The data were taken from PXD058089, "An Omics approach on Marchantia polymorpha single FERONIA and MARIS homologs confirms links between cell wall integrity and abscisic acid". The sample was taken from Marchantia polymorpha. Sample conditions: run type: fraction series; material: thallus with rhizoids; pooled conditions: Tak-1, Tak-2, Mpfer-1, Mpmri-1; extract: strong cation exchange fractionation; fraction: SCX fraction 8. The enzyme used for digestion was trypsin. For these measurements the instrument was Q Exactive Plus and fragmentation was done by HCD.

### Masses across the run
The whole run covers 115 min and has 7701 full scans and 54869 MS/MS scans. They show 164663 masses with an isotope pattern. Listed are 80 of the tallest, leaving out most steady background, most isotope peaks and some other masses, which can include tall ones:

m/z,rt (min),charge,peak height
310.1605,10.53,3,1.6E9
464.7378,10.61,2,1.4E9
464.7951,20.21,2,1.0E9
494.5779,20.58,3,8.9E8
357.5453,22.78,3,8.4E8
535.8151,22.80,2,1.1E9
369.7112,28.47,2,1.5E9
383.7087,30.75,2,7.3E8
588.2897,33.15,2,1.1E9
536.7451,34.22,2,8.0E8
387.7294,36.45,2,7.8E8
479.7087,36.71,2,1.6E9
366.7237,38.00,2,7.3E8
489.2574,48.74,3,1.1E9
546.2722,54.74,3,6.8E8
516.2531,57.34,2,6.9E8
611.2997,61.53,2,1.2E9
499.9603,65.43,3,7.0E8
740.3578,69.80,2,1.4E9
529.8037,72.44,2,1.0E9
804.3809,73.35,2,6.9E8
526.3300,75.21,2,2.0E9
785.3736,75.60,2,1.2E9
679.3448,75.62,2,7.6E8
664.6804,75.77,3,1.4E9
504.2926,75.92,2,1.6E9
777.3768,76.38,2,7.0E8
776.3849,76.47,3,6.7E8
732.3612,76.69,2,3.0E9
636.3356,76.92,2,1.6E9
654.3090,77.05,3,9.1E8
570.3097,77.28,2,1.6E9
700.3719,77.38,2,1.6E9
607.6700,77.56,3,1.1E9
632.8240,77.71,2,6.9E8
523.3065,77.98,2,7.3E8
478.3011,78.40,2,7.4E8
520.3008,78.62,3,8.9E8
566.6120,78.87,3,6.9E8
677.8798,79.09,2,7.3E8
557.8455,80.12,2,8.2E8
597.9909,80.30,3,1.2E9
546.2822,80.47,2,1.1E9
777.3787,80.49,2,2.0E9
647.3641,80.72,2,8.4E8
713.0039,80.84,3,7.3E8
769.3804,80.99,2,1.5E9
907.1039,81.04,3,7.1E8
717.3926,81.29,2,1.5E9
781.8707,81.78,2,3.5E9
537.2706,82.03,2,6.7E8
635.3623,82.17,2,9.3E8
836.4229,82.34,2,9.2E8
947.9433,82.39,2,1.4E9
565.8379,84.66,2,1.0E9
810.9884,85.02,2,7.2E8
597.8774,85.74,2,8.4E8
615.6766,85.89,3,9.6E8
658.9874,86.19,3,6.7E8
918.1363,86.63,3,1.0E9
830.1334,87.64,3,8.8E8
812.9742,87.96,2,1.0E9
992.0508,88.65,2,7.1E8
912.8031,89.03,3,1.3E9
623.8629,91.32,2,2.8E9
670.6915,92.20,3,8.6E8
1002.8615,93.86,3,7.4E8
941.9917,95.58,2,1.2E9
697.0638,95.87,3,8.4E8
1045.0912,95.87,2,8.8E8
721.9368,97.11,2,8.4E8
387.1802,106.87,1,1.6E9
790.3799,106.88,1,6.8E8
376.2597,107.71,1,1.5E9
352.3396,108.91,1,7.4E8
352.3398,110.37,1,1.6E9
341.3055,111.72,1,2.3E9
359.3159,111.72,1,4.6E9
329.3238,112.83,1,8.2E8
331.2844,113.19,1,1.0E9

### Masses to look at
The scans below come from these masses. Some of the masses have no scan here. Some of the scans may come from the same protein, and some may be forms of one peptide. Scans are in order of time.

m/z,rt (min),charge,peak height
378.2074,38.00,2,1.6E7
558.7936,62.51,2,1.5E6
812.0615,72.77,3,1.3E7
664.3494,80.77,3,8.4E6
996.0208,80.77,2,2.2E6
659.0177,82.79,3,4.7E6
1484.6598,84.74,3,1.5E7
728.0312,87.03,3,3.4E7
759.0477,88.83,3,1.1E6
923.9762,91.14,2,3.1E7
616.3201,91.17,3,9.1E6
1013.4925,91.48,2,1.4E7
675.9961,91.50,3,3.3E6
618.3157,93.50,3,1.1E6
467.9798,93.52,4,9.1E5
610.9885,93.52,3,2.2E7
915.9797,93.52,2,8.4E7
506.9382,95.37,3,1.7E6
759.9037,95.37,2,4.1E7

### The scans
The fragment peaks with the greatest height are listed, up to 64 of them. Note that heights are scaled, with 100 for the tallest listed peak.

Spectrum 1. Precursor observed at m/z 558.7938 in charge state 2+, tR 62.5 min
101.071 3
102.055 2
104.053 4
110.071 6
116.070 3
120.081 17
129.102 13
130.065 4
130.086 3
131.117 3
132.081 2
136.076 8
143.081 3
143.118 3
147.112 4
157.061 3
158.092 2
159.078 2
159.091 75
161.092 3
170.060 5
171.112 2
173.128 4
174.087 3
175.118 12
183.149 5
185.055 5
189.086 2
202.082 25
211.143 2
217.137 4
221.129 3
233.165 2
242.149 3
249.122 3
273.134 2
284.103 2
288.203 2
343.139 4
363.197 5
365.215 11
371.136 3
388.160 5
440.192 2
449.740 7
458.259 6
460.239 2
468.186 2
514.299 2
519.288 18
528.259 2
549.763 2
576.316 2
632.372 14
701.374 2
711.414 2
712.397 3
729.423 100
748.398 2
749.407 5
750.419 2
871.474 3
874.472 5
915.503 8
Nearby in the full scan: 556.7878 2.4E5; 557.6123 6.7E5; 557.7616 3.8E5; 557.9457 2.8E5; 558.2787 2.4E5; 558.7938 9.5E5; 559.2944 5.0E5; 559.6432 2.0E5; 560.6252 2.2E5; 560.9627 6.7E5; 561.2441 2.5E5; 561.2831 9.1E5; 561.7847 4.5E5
Interpreted peaks:
  143.118 internal IG-CO
  158.092 y1-NH3
  159.091 imm W
  161.092 internal TS-CO
  171.112 internal IG
  174.087 a2
  175.118 y1
  183.149 internal PI-CO
  185.055 b2-NH3
  189.086 internal TS
  202.082 b2
  211.143 internal PI
  363.197 y3
  365.215 y7^2
  371.136 b3-NH3
  388.160 b3
  449.740 y8-NH3^2
  458.259 y8^2
  468.186 b4-NH3
  519.288 y5
  632.372 y6
  711.414 y7-H2O
  712.397 y7-NH3
  729.423 y7
  915.503 y8
Shortlist:
* SNWPIGVTSR: 0.99
Protein: Amine oxidase domain-containing protein (AXG93_1988s1270, A0A176VX22)

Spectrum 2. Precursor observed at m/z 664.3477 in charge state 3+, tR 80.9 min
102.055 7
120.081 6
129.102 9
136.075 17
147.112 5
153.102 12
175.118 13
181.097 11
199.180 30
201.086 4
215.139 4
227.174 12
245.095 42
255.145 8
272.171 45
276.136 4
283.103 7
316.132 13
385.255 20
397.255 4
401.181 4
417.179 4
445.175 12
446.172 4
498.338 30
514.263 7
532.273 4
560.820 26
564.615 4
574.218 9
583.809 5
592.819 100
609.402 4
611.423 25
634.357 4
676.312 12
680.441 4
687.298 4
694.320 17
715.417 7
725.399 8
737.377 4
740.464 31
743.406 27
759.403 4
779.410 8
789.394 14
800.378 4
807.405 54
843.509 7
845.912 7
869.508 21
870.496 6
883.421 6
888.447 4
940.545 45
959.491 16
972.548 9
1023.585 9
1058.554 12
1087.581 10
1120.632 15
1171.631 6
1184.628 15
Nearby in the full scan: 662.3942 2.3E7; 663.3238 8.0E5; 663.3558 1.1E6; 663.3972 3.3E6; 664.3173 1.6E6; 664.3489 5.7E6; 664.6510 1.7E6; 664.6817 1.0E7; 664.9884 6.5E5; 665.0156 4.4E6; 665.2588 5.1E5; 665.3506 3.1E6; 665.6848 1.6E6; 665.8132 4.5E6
Interpreted peaks:
  102.055 imm E
  136.075 imm Y
  175.118 y1
  199.180 internal IL-CO
  201.086 internal AE
  215.139 internal TI
  227.174 internal IL
  245.095 internal PM(+15.99)
  255.145 y2-NH3
  272.171 y2
  276.136 b2
  316.132 internal PM(+15.99)A
  385.255 y3
  445.175 internal PM(+15.99)AE
  498.338 y4
  560.820 y10-CH4SO^2
  574.218 internal PM(+15.99)AEE
  583.809 y10-H2O^2
  592.819 y10^2
  611.423 y5
  676.312 b6-H2O
  687.298 internal PM(+15.99)AEEI
  694.320 b6
  740.464 y6
  743.406 b7-CH4SO
  779.410 a7
  789.394 b7-H2O
  807.405 b7
  869.508 y7
  940.545 y8
  1023.585 y9-CH4SO
  1087.581 y9
  1120.632 y10-CH4SO
  1184.628 y10
Shortlist:
* KM(+15.99)YGPTIPM(+15.99)AEEILIPR: 0.99
Protein: Amine oxidase domain-containing protein (AXG93_1988s1270, A0A176VX22)
Another precursor seems to contribute: EGNPSM(+15.99)GC(+57.02)AVEYAVLHLK (3+), giving y1 147.112, y3 397.255, y5 609.402, y6 680.441, y7 843.509, y8 972.548

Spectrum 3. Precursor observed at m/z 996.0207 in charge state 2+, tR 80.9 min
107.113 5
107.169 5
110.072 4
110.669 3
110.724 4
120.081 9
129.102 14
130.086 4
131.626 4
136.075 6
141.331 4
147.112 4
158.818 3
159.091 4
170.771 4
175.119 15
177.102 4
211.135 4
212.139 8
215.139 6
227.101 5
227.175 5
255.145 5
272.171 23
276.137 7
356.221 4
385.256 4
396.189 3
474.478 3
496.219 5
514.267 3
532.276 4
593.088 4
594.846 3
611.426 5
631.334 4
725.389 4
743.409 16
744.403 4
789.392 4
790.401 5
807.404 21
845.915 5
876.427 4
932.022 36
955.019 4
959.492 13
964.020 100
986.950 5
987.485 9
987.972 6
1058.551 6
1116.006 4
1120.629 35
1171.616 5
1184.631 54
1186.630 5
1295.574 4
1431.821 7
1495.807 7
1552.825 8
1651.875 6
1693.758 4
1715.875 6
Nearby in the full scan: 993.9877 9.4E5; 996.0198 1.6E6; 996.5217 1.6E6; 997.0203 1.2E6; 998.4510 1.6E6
Same neutral mass as scan 2, at another charge and at about the same time. The peaks in common include that scan's b2, b7, y1, y2, y3, y5 and y10.
Interpreted peaks:
  136.075 imm Y
  175.119 y1
  212.139 b2-CH4SO
  255.145 y2-NH3
  272.171 y2
  276.137 b2
  385.256 y3
  496.219 b4
  611.426 y5
  743.409 b7-CH4SO
  789.392 b7-H2O
  807.404 b7
  964.020 prec-CH4SO^2
  1120.629 y10-CH4SO
  1184.631 y10
  1431.821 y13-CH4SO
  1495.807 y13
  1552.825 y14
  1715.875 y15
Shortlist:
* KM(+15.99)YGPTIPM(+15.99)AEEILIPR: 0.99
Protein: Amine oxidase domain-containing protein (AXG93_1988s1270, A0A176VX22)

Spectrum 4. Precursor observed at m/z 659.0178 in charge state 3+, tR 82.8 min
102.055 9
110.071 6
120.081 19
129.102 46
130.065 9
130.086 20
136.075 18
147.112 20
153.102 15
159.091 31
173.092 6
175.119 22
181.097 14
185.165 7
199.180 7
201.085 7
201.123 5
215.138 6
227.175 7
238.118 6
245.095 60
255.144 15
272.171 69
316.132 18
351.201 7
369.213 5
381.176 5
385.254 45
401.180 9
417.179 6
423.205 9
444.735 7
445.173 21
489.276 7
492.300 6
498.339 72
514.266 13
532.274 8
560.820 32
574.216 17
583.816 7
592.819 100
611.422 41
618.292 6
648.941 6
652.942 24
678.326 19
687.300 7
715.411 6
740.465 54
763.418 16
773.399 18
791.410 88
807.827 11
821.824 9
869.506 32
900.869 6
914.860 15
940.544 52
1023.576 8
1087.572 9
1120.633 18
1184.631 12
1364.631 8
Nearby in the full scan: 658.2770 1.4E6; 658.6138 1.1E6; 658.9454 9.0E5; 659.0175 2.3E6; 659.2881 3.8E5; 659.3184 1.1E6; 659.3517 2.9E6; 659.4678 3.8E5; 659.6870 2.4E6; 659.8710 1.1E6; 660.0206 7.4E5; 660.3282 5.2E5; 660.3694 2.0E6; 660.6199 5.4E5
Relative to scan 2, the neutral mass is about 15.99 Da lighter. Shared peaks include scan 2's y4, y5, y6, y7, y8, y9, y10 and y10^2. Shifted by that mass: scan 2's b6 to 678.326, b7 to 791.410.
Interpreted peaks:
  102.055 imm E
  136.075 imm Y
  173.092 internal AE-CO
  175.119 y1
  199.180 internal IL-CO
  201.085 internal AE
  215.138 internal TI
  227.175 internal IL
  245.095 internal PM(+15.99)
  255.144 y2-NH3
  272.171 y2
  316.132 internal PM(+15.99)A
  369.213 internal GPTI
  385.254 y3
  423.205 b3
  444.735 b8^2
  445.173 internal PM(+15.99)AE
  498.339 y4
  560.820 y10-CH4SO^2
  574.216 internal PM(+15.99)AEE
  583.816 y10-H2O^2
  592.819 y10^2
  611.422 y5
  618.292 b11^2
  678.326 b6
  687.300 internal PM(+15.99)AEEI
  740.465 y6
  763.418 a7
  773.399 b7-H2O
  791.410 b7
  869.506 y7
  940.544 y8
  1023.576 y9-CH4SO
  1087.572 y9
  1120.633 y10-CH4SO
  1184.631 y10
Shortlist:
* KMYGPTIPM(+15.99)AEEILIPR: 0.99
Protein: Amine oxidase domain-containing protein (AXG93_1988s1270, A0A176VX22)

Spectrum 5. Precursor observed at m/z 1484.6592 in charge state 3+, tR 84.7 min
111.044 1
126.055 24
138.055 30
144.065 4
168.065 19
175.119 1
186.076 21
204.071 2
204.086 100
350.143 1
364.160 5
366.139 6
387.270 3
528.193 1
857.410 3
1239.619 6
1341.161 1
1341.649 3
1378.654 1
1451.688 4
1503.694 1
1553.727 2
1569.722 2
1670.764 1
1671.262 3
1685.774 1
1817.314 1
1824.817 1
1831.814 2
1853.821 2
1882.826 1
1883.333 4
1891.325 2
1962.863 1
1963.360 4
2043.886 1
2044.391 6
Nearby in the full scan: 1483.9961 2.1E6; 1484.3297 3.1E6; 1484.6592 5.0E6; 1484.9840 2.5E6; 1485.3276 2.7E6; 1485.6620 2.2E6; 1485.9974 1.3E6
Interpreted peaks: -
Shortlist: unassigned

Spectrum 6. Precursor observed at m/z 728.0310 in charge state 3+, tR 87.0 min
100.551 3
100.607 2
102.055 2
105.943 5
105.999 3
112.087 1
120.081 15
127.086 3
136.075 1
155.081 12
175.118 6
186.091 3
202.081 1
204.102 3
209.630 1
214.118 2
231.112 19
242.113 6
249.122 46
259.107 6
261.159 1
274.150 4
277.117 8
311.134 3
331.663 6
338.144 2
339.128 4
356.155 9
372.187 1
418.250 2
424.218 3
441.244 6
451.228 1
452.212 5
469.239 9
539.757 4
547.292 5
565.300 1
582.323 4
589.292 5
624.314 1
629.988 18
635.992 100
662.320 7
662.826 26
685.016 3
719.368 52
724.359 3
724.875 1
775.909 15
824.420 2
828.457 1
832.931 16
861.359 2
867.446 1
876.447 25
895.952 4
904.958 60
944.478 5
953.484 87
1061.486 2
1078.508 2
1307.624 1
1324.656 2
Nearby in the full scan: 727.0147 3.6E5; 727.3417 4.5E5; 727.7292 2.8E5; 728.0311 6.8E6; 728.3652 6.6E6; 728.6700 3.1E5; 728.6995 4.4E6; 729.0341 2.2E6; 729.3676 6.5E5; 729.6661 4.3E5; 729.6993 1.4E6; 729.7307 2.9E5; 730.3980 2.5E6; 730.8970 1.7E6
Interpreted peaks:
  102.055 a1
  112.087 imm R-NH3
  120.081 imm F
  127.086 internal PG-CO
  155.081 internal PG
  175.118 y1
  202.081 internal SN
  209.630 y3^2
  242.113 internal PGS
  249.122 a2
  259.107 b2-H2O
  261.159 internal IF
  274.150 y4^2
  277.117 b2
  331.663 y5^2
  356.155 b3-H2O
  372.187 internal GSNI
  418.250 y3
  469.239 internal PGSNI
  539.757 y9^2
  547.292 y4
  582.323 internal PGSNII
  589.292 y10^2
  635.992 y17^3
  662.320 y5
  662.826 y11^2
  685.016 y18^3
  719.368 y12^2
  775.909 y13^2
  824.420 y14-NH3^2
  832.931 y14^2
  861.359 y7-NH3
  867.446 y15-H2O^2
  876.447 y15^2
  895.952 y16-H2O^2
  904.958 y16^2
  944.478 y17-H2O^2
  953.484 y17^2
  1061.486 y9-NH3
  1078.508 y9
  1307.624 y11-NH3
  1324.656 y11
Shortlist:
* EFPGSNIIFVTVTDDESRR: 0.99
Protein: Amine oxidase domain-containing protein (AXG93_1988s1270, A0A176VX22)

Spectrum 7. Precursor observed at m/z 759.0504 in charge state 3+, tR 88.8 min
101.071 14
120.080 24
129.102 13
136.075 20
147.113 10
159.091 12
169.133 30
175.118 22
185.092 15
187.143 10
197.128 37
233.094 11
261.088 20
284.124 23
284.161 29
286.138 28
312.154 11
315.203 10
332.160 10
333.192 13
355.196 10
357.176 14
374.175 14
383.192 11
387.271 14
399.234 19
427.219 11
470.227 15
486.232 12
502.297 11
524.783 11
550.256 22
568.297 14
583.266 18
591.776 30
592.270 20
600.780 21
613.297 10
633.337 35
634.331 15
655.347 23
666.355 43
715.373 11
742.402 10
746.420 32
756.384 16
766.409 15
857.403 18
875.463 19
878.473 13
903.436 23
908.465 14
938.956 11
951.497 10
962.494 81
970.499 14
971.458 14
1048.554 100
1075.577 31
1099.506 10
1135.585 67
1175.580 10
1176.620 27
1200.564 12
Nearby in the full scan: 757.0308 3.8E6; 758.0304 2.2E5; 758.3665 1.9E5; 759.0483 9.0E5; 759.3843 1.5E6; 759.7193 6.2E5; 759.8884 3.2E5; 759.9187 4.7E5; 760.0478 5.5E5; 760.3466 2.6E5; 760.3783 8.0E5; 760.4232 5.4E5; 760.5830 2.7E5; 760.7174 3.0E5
Interpreted peaks:
  101.071 imm Q
  175.118 y1
  374.175 internal EIM
  387.271 y3
  399.234 b3
  486.232 b8^2
  502.297 y4
  550.256 b9^2
  591.776 b10-H2O^2
  592.270 b10-NH3^2
  600.780 b10^2
  633.337 y5
  655.347 b5
  746.420 y6
  857.403 b7
  875.463 y7
  938.956 y16^2
  962.494 y8
  971.458 b8
  1075.577 y9
  1099.506 b9
  1176.620 y10
  1200.564 b10
Shortlist:
* RIEQQSDNQTLSEIMDVLR: 0.99
Protein: Amine oxidase domain-containing protein (AXG93_1988s1270, A0A176VX22)

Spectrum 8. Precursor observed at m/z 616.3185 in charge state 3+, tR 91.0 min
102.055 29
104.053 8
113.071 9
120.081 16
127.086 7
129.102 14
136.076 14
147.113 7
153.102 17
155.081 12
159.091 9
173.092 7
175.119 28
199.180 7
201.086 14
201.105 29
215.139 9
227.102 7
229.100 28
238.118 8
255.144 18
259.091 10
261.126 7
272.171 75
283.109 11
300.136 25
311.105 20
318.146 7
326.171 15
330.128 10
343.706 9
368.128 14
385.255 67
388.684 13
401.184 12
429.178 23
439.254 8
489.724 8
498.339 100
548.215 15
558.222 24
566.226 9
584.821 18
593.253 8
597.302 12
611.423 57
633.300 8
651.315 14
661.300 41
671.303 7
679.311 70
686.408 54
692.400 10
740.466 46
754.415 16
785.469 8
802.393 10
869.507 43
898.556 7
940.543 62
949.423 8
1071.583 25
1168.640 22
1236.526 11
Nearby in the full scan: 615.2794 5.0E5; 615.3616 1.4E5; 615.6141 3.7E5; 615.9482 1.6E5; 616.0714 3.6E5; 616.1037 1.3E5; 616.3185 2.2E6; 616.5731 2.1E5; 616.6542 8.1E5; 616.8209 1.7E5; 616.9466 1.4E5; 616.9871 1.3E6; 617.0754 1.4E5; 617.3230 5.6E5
Relative to scan 4, this peptide measures about 128.10 Da lighter. The peaks in common include that scan's y1, y2, y3, y4, y5, y6, y7 and y8.
Interpreted peaks:
  102.055 imm E
  104.053 imm M
  127.086 internal GP-CO
  136.076 imm Y
  155.081 internal GP
  173.092 internal AE-CO
  175.119 y1
  201.086 internal AE
  201.105 internal PM-CO
  215.139 internal TI
  229.100 internal PM
  255.144 y2-NH3
  259.091 internal EE
  272.171 y2
  283.109 a2
  300.136 internal PMA
  311.105 b2
  318.146 internal YGP
  330.128 internal AEE
  368.128 b3
  385.255 y3
  401.184 b4-CH4SO
  429.178 internal PMAE
  498.339 y4
  548.215 b5-H2O
  558.222 internal PMAEE
  566.226 b5
  584.821 y10^2
  611.423 y5
  651.315 a6
  661.300 b6-H2O
  671.303 internal PMAEEI
  679.311 b6
  740.466 y6
  869.507 y7
  940.543 y8
  1071.583 y9
  1168.640 y10
  1236.526 b11
Shortlist:
* M(+15.99)YGPTIPMAEEILIPR: 0.99
Protein: Amine oxidase domain-containing protein (AXG93_1988s1270, A0A176VX22)
Another precursor seems to contribute: WAM(+15.99)LGVAGM(+15.99)LVPEVLTK (3+), giving y1 147.113, y6 686.408, y7 785.469, b8 802.393, y8 898.556, b9 949.423

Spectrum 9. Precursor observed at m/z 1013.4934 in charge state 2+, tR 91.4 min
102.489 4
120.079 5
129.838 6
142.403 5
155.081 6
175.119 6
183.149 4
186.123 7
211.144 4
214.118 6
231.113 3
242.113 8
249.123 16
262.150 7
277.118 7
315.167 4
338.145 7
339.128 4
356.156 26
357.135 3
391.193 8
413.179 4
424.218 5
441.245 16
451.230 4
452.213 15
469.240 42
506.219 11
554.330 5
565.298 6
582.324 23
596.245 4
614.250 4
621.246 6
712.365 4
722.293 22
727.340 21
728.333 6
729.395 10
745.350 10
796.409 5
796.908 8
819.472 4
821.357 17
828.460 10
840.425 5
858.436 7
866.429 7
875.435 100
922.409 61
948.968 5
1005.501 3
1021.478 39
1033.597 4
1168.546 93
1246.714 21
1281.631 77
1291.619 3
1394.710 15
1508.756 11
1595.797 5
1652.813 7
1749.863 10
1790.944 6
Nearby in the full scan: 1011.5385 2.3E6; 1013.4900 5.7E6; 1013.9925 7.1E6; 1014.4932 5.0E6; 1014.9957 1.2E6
Relative to scan 6, the neutral mass is about 156.10 Da lighter. Recurring here: that scan's b2 and y1. Moved by the same mass: that scan's y3 to 262.150 (y2 here), y4 to 391.193 (y3 here), y5 to 506.219 (y4 here), y9 to 922.409 (y8 here), y11 to 1168.546 (y10 here).
Interpreted peaks:
  120.079 imm F
  155.081 internal PG
  175.119 y1
  242.113 internal PGS
  249.123 a2
  262.150 y2
  277.118 b2
  315.167 internal SNI
  356.156 b3-H2O
  391.193 y3
  413.179 b4-H2O
  469.240 internal PGSNI
  506.219 y4
  582.324 internal PGSNII
  614.250 b6-H2O
  621.246 y5
  722.293 y6
  727.340 b7-H2O
  745.350 b7
  821.357 y7
  840.425 b8-H2O
  858.436 b8
  866.429 y16-H2O^2
  875.435 y16^2
  922.409 y8
  948.968 y17^2
  1005.501 b9
  1021.478 y9
  1168.546 y10
  1281.631 y11
  1394.710 y12
  1508.756 y13
  1595.797 y14
  1652.813 y15
  1749.863 y16
Shortlist:
* EFPGSNIIFVTVTDDESR: 0.99
Protein: Amine oxidase domain-containing protein (AXG93_1988s1270, A0A176VX22)

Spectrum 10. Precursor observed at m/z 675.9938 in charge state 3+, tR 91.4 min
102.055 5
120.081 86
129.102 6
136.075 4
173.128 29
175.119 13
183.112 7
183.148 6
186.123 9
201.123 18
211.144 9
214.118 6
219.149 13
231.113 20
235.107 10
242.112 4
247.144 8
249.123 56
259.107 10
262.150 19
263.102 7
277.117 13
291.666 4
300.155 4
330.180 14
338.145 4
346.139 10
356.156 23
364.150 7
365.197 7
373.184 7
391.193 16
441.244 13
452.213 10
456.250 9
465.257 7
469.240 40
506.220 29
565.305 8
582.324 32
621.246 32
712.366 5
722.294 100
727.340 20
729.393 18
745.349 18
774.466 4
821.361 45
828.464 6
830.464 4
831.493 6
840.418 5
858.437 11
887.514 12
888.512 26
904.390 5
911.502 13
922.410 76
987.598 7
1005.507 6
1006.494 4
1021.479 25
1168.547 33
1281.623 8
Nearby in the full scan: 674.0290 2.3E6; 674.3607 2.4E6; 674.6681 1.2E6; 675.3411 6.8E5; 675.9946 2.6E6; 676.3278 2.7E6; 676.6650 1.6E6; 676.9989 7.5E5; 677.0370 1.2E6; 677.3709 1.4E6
The same neutral mass as scan 9, at another charge and at about the same time. Recurring here: scan 9's y4, y5, y6, y7, y8, y9, y10 and y11.
Interpreted peaks:
  102.055 a1
  120.081 imm F
  173.128 internal VT-CO
  175.119 y1
  183.112 internal VT-H2O
  201.123 internal VT
  219.149 internal FV-CO
  242.112 internal PGS
  247.144 internal FV
  249.123 a2
  259.107 b2-H2O
  262.150 y2
  277.117 b2
  356.156 b3-H2O
  373.184 y3-H2O
  391.193 y3
  469.240 internal PGSNI
  506.220 y4
  582.324 internal PGSNII
  621.246 y5
  722.294 y6
  727.340 b7-H2O
  745.349 b7
  821.361 y7
  840.418 b8-H2O
  858.437 b8
  922.410 y8
  1005.507 b9
  1021.479 y9
  1168.547 y10
  1281.623 y11
Shortlist:
* EFPGSNIIFVTVTDDESR: 0.90
Protein: Amine oxidase domain-containing protein (AXG93_1988s1270, A0A176VX22)

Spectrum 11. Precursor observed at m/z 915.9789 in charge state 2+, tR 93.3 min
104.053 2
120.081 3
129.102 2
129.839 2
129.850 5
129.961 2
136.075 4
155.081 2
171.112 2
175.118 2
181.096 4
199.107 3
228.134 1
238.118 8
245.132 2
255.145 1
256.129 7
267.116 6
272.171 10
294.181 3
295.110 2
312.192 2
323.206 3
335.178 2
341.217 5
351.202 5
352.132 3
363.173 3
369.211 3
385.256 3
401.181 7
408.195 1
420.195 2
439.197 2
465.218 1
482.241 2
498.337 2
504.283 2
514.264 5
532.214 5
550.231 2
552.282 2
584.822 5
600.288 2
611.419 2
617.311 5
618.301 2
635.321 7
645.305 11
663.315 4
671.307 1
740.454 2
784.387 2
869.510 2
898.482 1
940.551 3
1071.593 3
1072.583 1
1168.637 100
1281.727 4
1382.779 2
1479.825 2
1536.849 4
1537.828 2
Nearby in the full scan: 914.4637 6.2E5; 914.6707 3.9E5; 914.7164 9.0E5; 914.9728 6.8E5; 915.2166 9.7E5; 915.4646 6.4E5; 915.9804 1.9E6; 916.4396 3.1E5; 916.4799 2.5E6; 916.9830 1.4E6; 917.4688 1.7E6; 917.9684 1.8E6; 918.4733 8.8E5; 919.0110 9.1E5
Against scan 8, this peptide measures about 15.99 Da lighter. The peaks in common include that scan's y4, y5, y6, y7, y8, y9, y10 and y10^2. Moved by the same mass: scan 8's b2 to 295.110, b3 to 352.132, b5 to 550.231, b6 to 663.315.
Interpreted peaks:
  104.053 imm M
  136.075 imm Y
  155.081 internal GP
  171.112 internal PT-CO
  175.118 y1
  181.096 internal PT-H2O
  199.107 internal PT
  238.118 internal GPT-H2O
  255.145 y2-NH3
  256.129 internal GPT
  267.116 a2
  272.171 y2
  294.181 internal PTI-H2O
  295.110 b2
  312.192 internal PTI
  352.132 b3
  369.211 internal GPTI
  385.256 y3
  498.337 y4
  532.214 b5-H2O
  550.231 b5
  584.822 y10^2
  611.419 y5
  635.321 a6
  645.305 b6-H2O
  663.315 b6
  671.307 internal PMAEEI
  740.454 y6
  869.510 y7
  940.551 y8
  1071.593 y9
  1168.637 y10
  1281.727 y11
  1382.779 y12
  1479.825 y13
  1536.849 y14
Shortlist:
* MYGPTIPMAEEILIPR: 0.99
Protein: Amine oxidase domain-containing protein (AXG93_1988s1270, A0A176VX22)

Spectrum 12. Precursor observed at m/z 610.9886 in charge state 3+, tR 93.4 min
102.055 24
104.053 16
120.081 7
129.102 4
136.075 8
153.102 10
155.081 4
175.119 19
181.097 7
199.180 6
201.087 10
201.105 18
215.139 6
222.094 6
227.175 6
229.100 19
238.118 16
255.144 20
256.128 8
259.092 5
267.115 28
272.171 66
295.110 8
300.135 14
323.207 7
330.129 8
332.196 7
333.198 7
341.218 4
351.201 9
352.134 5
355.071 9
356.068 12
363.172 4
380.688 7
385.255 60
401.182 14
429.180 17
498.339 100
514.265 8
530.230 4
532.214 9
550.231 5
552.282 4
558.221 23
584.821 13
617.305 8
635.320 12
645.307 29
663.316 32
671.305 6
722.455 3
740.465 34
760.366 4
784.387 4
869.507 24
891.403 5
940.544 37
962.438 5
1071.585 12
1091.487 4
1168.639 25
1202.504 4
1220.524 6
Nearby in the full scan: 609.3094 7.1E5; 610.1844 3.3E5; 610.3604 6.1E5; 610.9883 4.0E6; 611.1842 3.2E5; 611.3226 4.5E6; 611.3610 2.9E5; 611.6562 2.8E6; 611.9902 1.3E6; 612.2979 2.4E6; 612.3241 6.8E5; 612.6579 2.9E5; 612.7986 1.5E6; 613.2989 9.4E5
The same neutral mass as scan 11, at another charge and at about the same time. Recurring here: that scan's y3, y4, y6, y7, y8, y9, y10 and y10^2.
Interpreted peaks:
  102.055 imm E
  104.053 imm M
  136.075 imm Y
  155.081 internal GP
  175.119 y1
  199.180 internal IL-CO
  201.087 internal AE
  201.105 internal PM-CO
  215.139 internal TI
  227.175 internal IL
  229.100 internal PM
  238.118 internal GPT-H2O
  255.144 y2-NH3
  256.128 internal GPT
  259.092 internal EE
  267.115 a2
  272.171 y2
  295.110 b2
  300.135 internal PMA
  330.129 internal AEE
  352.134 b3
  385.255 y3
  429.180 internal PMAE
  498.339 y4
  550.231 b5
  558.221 internal PMAEE
  584.821 y10^2
  635.320 a6
  645.307 b6-H2O
  663.316 b6
  671.305 internal PMAEEI
  722.455 y6-H2O
  740.465 y6
  760.366 b7
  869.507 y7
  891.403 b8
  940.544 y8
  962.438 b9
  1071.585 y9
  1091.487 b10
  1168.639 y10
  1220.524 b11
Shortlist:
* MYGPTIPMAEEILIPR: 0.99
Protein: Amine oxidase domain-containing protein (AXG93_1988s1270, A0A176VX22)

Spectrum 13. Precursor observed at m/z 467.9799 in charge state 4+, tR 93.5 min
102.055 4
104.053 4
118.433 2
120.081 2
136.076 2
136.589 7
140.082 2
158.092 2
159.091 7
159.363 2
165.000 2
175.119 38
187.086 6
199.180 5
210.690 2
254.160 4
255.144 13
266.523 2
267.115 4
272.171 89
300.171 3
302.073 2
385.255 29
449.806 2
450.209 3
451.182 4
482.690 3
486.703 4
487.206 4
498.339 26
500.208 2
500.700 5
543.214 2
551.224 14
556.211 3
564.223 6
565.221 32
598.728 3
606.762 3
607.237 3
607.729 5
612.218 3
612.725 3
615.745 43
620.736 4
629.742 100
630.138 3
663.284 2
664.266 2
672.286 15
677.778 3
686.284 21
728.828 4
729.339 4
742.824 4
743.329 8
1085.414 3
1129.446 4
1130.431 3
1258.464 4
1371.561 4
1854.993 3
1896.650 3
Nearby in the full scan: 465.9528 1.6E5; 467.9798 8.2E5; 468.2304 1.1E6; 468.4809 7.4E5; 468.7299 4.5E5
Interpreted peaks:
  102.055 imm E
  104.053 imm M
  136.076 imm Y
  136.589 y2^2
  158.092 y1-NH3
  175.119 y1
  254.160 y2-H2O
  255.144 y2-NH3
  267.115 a2
  272.171 y2
  385.255 y3
  498.339 y4
  1371.561 b12
Shortlist:
* MYGPTIPMAEEILIPR, carrying a calcium ion in place of two protons (+37.947 Da) at an undetermined site: 0.40
* other: 0.60
Protein: Amine oxidase domain-containing protein (AXG93_1988s1270, A0A176VX22), if the peptide is right

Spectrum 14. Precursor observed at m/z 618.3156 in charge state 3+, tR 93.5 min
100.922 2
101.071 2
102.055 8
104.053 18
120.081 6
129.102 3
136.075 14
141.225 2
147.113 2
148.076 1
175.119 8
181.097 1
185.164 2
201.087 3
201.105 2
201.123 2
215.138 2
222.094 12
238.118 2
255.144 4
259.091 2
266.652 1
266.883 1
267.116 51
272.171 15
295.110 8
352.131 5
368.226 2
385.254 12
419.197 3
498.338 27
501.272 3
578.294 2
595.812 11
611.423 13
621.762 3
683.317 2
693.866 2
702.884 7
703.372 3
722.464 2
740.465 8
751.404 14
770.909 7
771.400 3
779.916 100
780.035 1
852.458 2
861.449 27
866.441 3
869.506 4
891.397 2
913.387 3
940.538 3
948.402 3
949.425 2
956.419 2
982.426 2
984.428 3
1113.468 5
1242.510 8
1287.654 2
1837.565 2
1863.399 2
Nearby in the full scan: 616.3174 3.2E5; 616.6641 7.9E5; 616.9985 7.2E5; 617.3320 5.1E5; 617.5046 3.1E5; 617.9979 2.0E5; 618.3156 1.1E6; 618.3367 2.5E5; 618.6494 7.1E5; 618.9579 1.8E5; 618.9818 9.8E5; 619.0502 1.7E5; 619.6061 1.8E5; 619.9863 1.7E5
Interpreted peaks: -
Shortlist: no reliable match

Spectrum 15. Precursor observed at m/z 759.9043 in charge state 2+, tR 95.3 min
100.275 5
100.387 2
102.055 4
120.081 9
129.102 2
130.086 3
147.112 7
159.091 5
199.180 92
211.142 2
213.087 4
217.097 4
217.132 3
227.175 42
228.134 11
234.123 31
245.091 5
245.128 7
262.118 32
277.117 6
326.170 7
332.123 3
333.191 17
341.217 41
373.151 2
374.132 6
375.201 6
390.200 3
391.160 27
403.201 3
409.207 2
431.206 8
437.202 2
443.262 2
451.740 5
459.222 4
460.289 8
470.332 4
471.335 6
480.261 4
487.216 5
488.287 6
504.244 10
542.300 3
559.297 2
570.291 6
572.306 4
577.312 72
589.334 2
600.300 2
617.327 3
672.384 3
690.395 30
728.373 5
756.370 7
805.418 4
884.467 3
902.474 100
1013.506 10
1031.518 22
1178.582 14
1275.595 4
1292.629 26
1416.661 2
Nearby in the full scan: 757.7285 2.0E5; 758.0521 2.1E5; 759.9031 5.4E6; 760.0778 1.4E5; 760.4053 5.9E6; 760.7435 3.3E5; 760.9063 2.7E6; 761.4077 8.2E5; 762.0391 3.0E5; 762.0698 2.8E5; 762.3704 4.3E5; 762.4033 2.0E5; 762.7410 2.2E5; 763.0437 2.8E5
Interpreted peaks:
  102.055 imm E
  120.081 imm F
  129.102 y1-H2O
  130.086 y1-NH3
  147.112 y1
  159.091 imm W
  199.180 a2
  211.142 internal LP
  213.087 internal PD
  217.132 internal PF-CO
  227.175 b2
  228.134 internal IN
  234.123 internal NF-CO
  245.128 internal PF
  262.118 internal NF
  277.117 internal FE
  326.170 internal PDL
  333.191 y2
  341.217 b3
  373.151 internal NFE-H2O
  375.201 internal INF
  391.160 internal NFE
  431.206 internal PFW
  451.740 y7^2
  460.289 a4
  480.261 y3
  488.287 b4
  504.244 internal INFE
  559.297 y4-H2O
  570.291 internal PDLPF
  577.312 y4
  589.334 a5
  600.300 b5-NH3
  617.327 b5
  690.395 y5
  756.370 internal PDLPFW
  805.418 y6
  884.467 y7-H2O
  902.474 y7
  1013.506 y8-H2O
  1031.518 y8
  1178.582 y9
  1275.595 y10-NH3
  1292.629 y10
Shortlist:
* LINFEPDLPFWK: 0.99
Protein: Amine oxidase domain-containing protein (AXG93_1988s1270, A0A176VX22)

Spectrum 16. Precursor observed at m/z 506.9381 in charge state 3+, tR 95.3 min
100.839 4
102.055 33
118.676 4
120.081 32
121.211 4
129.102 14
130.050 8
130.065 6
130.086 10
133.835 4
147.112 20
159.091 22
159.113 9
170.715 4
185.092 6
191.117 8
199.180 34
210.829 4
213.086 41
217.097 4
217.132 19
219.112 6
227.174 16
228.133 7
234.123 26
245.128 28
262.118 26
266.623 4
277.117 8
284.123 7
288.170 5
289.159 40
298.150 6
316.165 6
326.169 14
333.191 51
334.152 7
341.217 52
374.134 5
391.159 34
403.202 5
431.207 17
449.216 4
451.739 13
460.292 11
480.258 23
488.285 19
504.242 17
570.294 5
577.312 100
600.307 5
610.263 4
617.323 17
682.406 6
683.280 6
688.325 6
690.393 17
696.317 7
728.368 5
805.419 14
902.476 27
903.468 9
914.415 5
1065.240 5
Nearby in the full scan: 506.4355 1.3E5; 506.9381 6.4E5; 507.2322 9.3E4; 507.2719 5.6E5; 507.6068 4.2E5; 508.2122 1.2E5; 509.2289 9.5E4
The same neutral mass as scan 15, at another charge and at about the same time. Recurring here: scan 15's y1, y2, y3, y4, y5, y6, y7 and y7^2.
Interpreted peaks:
  102.055 imm E
  120.081 imm F
  129.102 y1-H2O
  130.086 y1-NH3
  147.112 y1
  159.091 imm W
  185.092 internal PD-CO
  199.180 a2
  213.086 internal PD
  217.132 internal PF-CO
  227.174 b2
  228.133 internal IN
  234.123 internal NF-CO
  245.128 internal PF
  262.118 internal NF
  277.117 internal FE
  289.159 y4^2
  316.165 y2-NH3
  326.169 internal PDL
  333.191 y2
  334.152 internal FW
  341.217 b3
  391.159 internal NFE
  431.207 internal PFW
  451.739 y7^2
  460.292 a4
  480.258 y3
  488.285 b4
  504.242 internal INFE
  570.294 internal PDLPF
  577.312 y4
  600.307 b5-NH3
  617.323 b5
  690.393 y5
  805.419 y6
  902.476 y7
Shortlist:
* LINFEPDLPFWK: 0.99
Protein: Amine oxidase domain-containing protein (AXG93_1988s1270, A0A176VX22)

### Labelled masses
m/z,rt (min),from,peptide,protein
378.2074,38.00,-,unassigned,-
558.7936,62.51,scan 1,SNWPIGVTSR,Amine oxidase domain-containing protein (A0A176VX22)
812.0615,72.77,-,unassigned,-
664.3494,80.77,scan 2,KM(+15.99)YGPTIPM(+15.99)AEEILIPR,Amine oxidase domain-containing protein (A0A176VX22)
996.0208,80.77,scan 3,KM(+15.99)YGPTIPM(+15.99)AEEILIPR,Amine oxidase domain-containing protein (A0A176VX22)
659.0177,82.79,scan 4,KMYGPTIPM(+15.99)AEEILIPR,Amine oxidase domain-containing protein (A0A176VX22)
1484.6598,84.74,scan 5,unassigned,-
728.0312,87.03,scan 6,EFPGSNIIFVTVTDDESRR,Amine oxidase domain-containing protein (A0A176VX22)
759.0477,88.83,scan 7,RIEQQSDNQTLSEIMDVLR,Amine oxidase domain-containing protein (A0A176VX22)
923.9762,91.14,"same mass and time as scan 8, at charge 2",M(+15.99)YGPTIPMAEEILIPR,Amine oxidase domain-containing protein (A0A176VX22)
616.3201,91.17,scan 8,M(+15.99)YGPTIPMAEEILIPR,Amine oxidase domain-containing protein (A0A176VX22)
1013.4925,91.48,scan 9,EFPGSNIIFVTVTDDESR,Amine oxidase domain-containing protein (A0A176VX22)
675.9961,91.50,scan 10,EFPGSNIIFVTVTDDESR,Amine oxidase domain-containing protein (A0A176VX22)
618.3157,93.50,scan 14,unassigned,-
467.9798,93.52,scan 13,MYGPTIPMAEEILIPR with a calcium ion in place of two protons (+37.947 Da); the site is not settled (only a guess),"Amine oxidase domain-containing protein (A0A176VX22), if the peptide is right"
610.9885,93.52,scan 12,MYGPTIPMAEEILIPR,Amine oxidase domain-containing protein (A0A176VX22)
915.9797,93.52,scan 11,MYGPTIPMAEEILIPR,Amine oxidase domain-containing protein (A0A176VX22)
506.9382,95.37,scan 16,LINFEPDLPFWK,Amine oxidase domain-containing protein (A0A176VX22)
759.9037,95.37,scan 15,LINFEPDLPFWK,Amine oxidase domain-containing protein (A0A176VX22)

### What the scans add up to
- Scans 1, 2, 3, 4, 6, 7, 8, 9, 10, 11, 12, 15 and 16: 7 peptides of Amine oxidase domain-containing protein (AXG93_1988s1270, A0A176VX22). These scans cover residues 286-297, 349-402 and 414-423 of its 526 residues. Scan 13 may belong here too.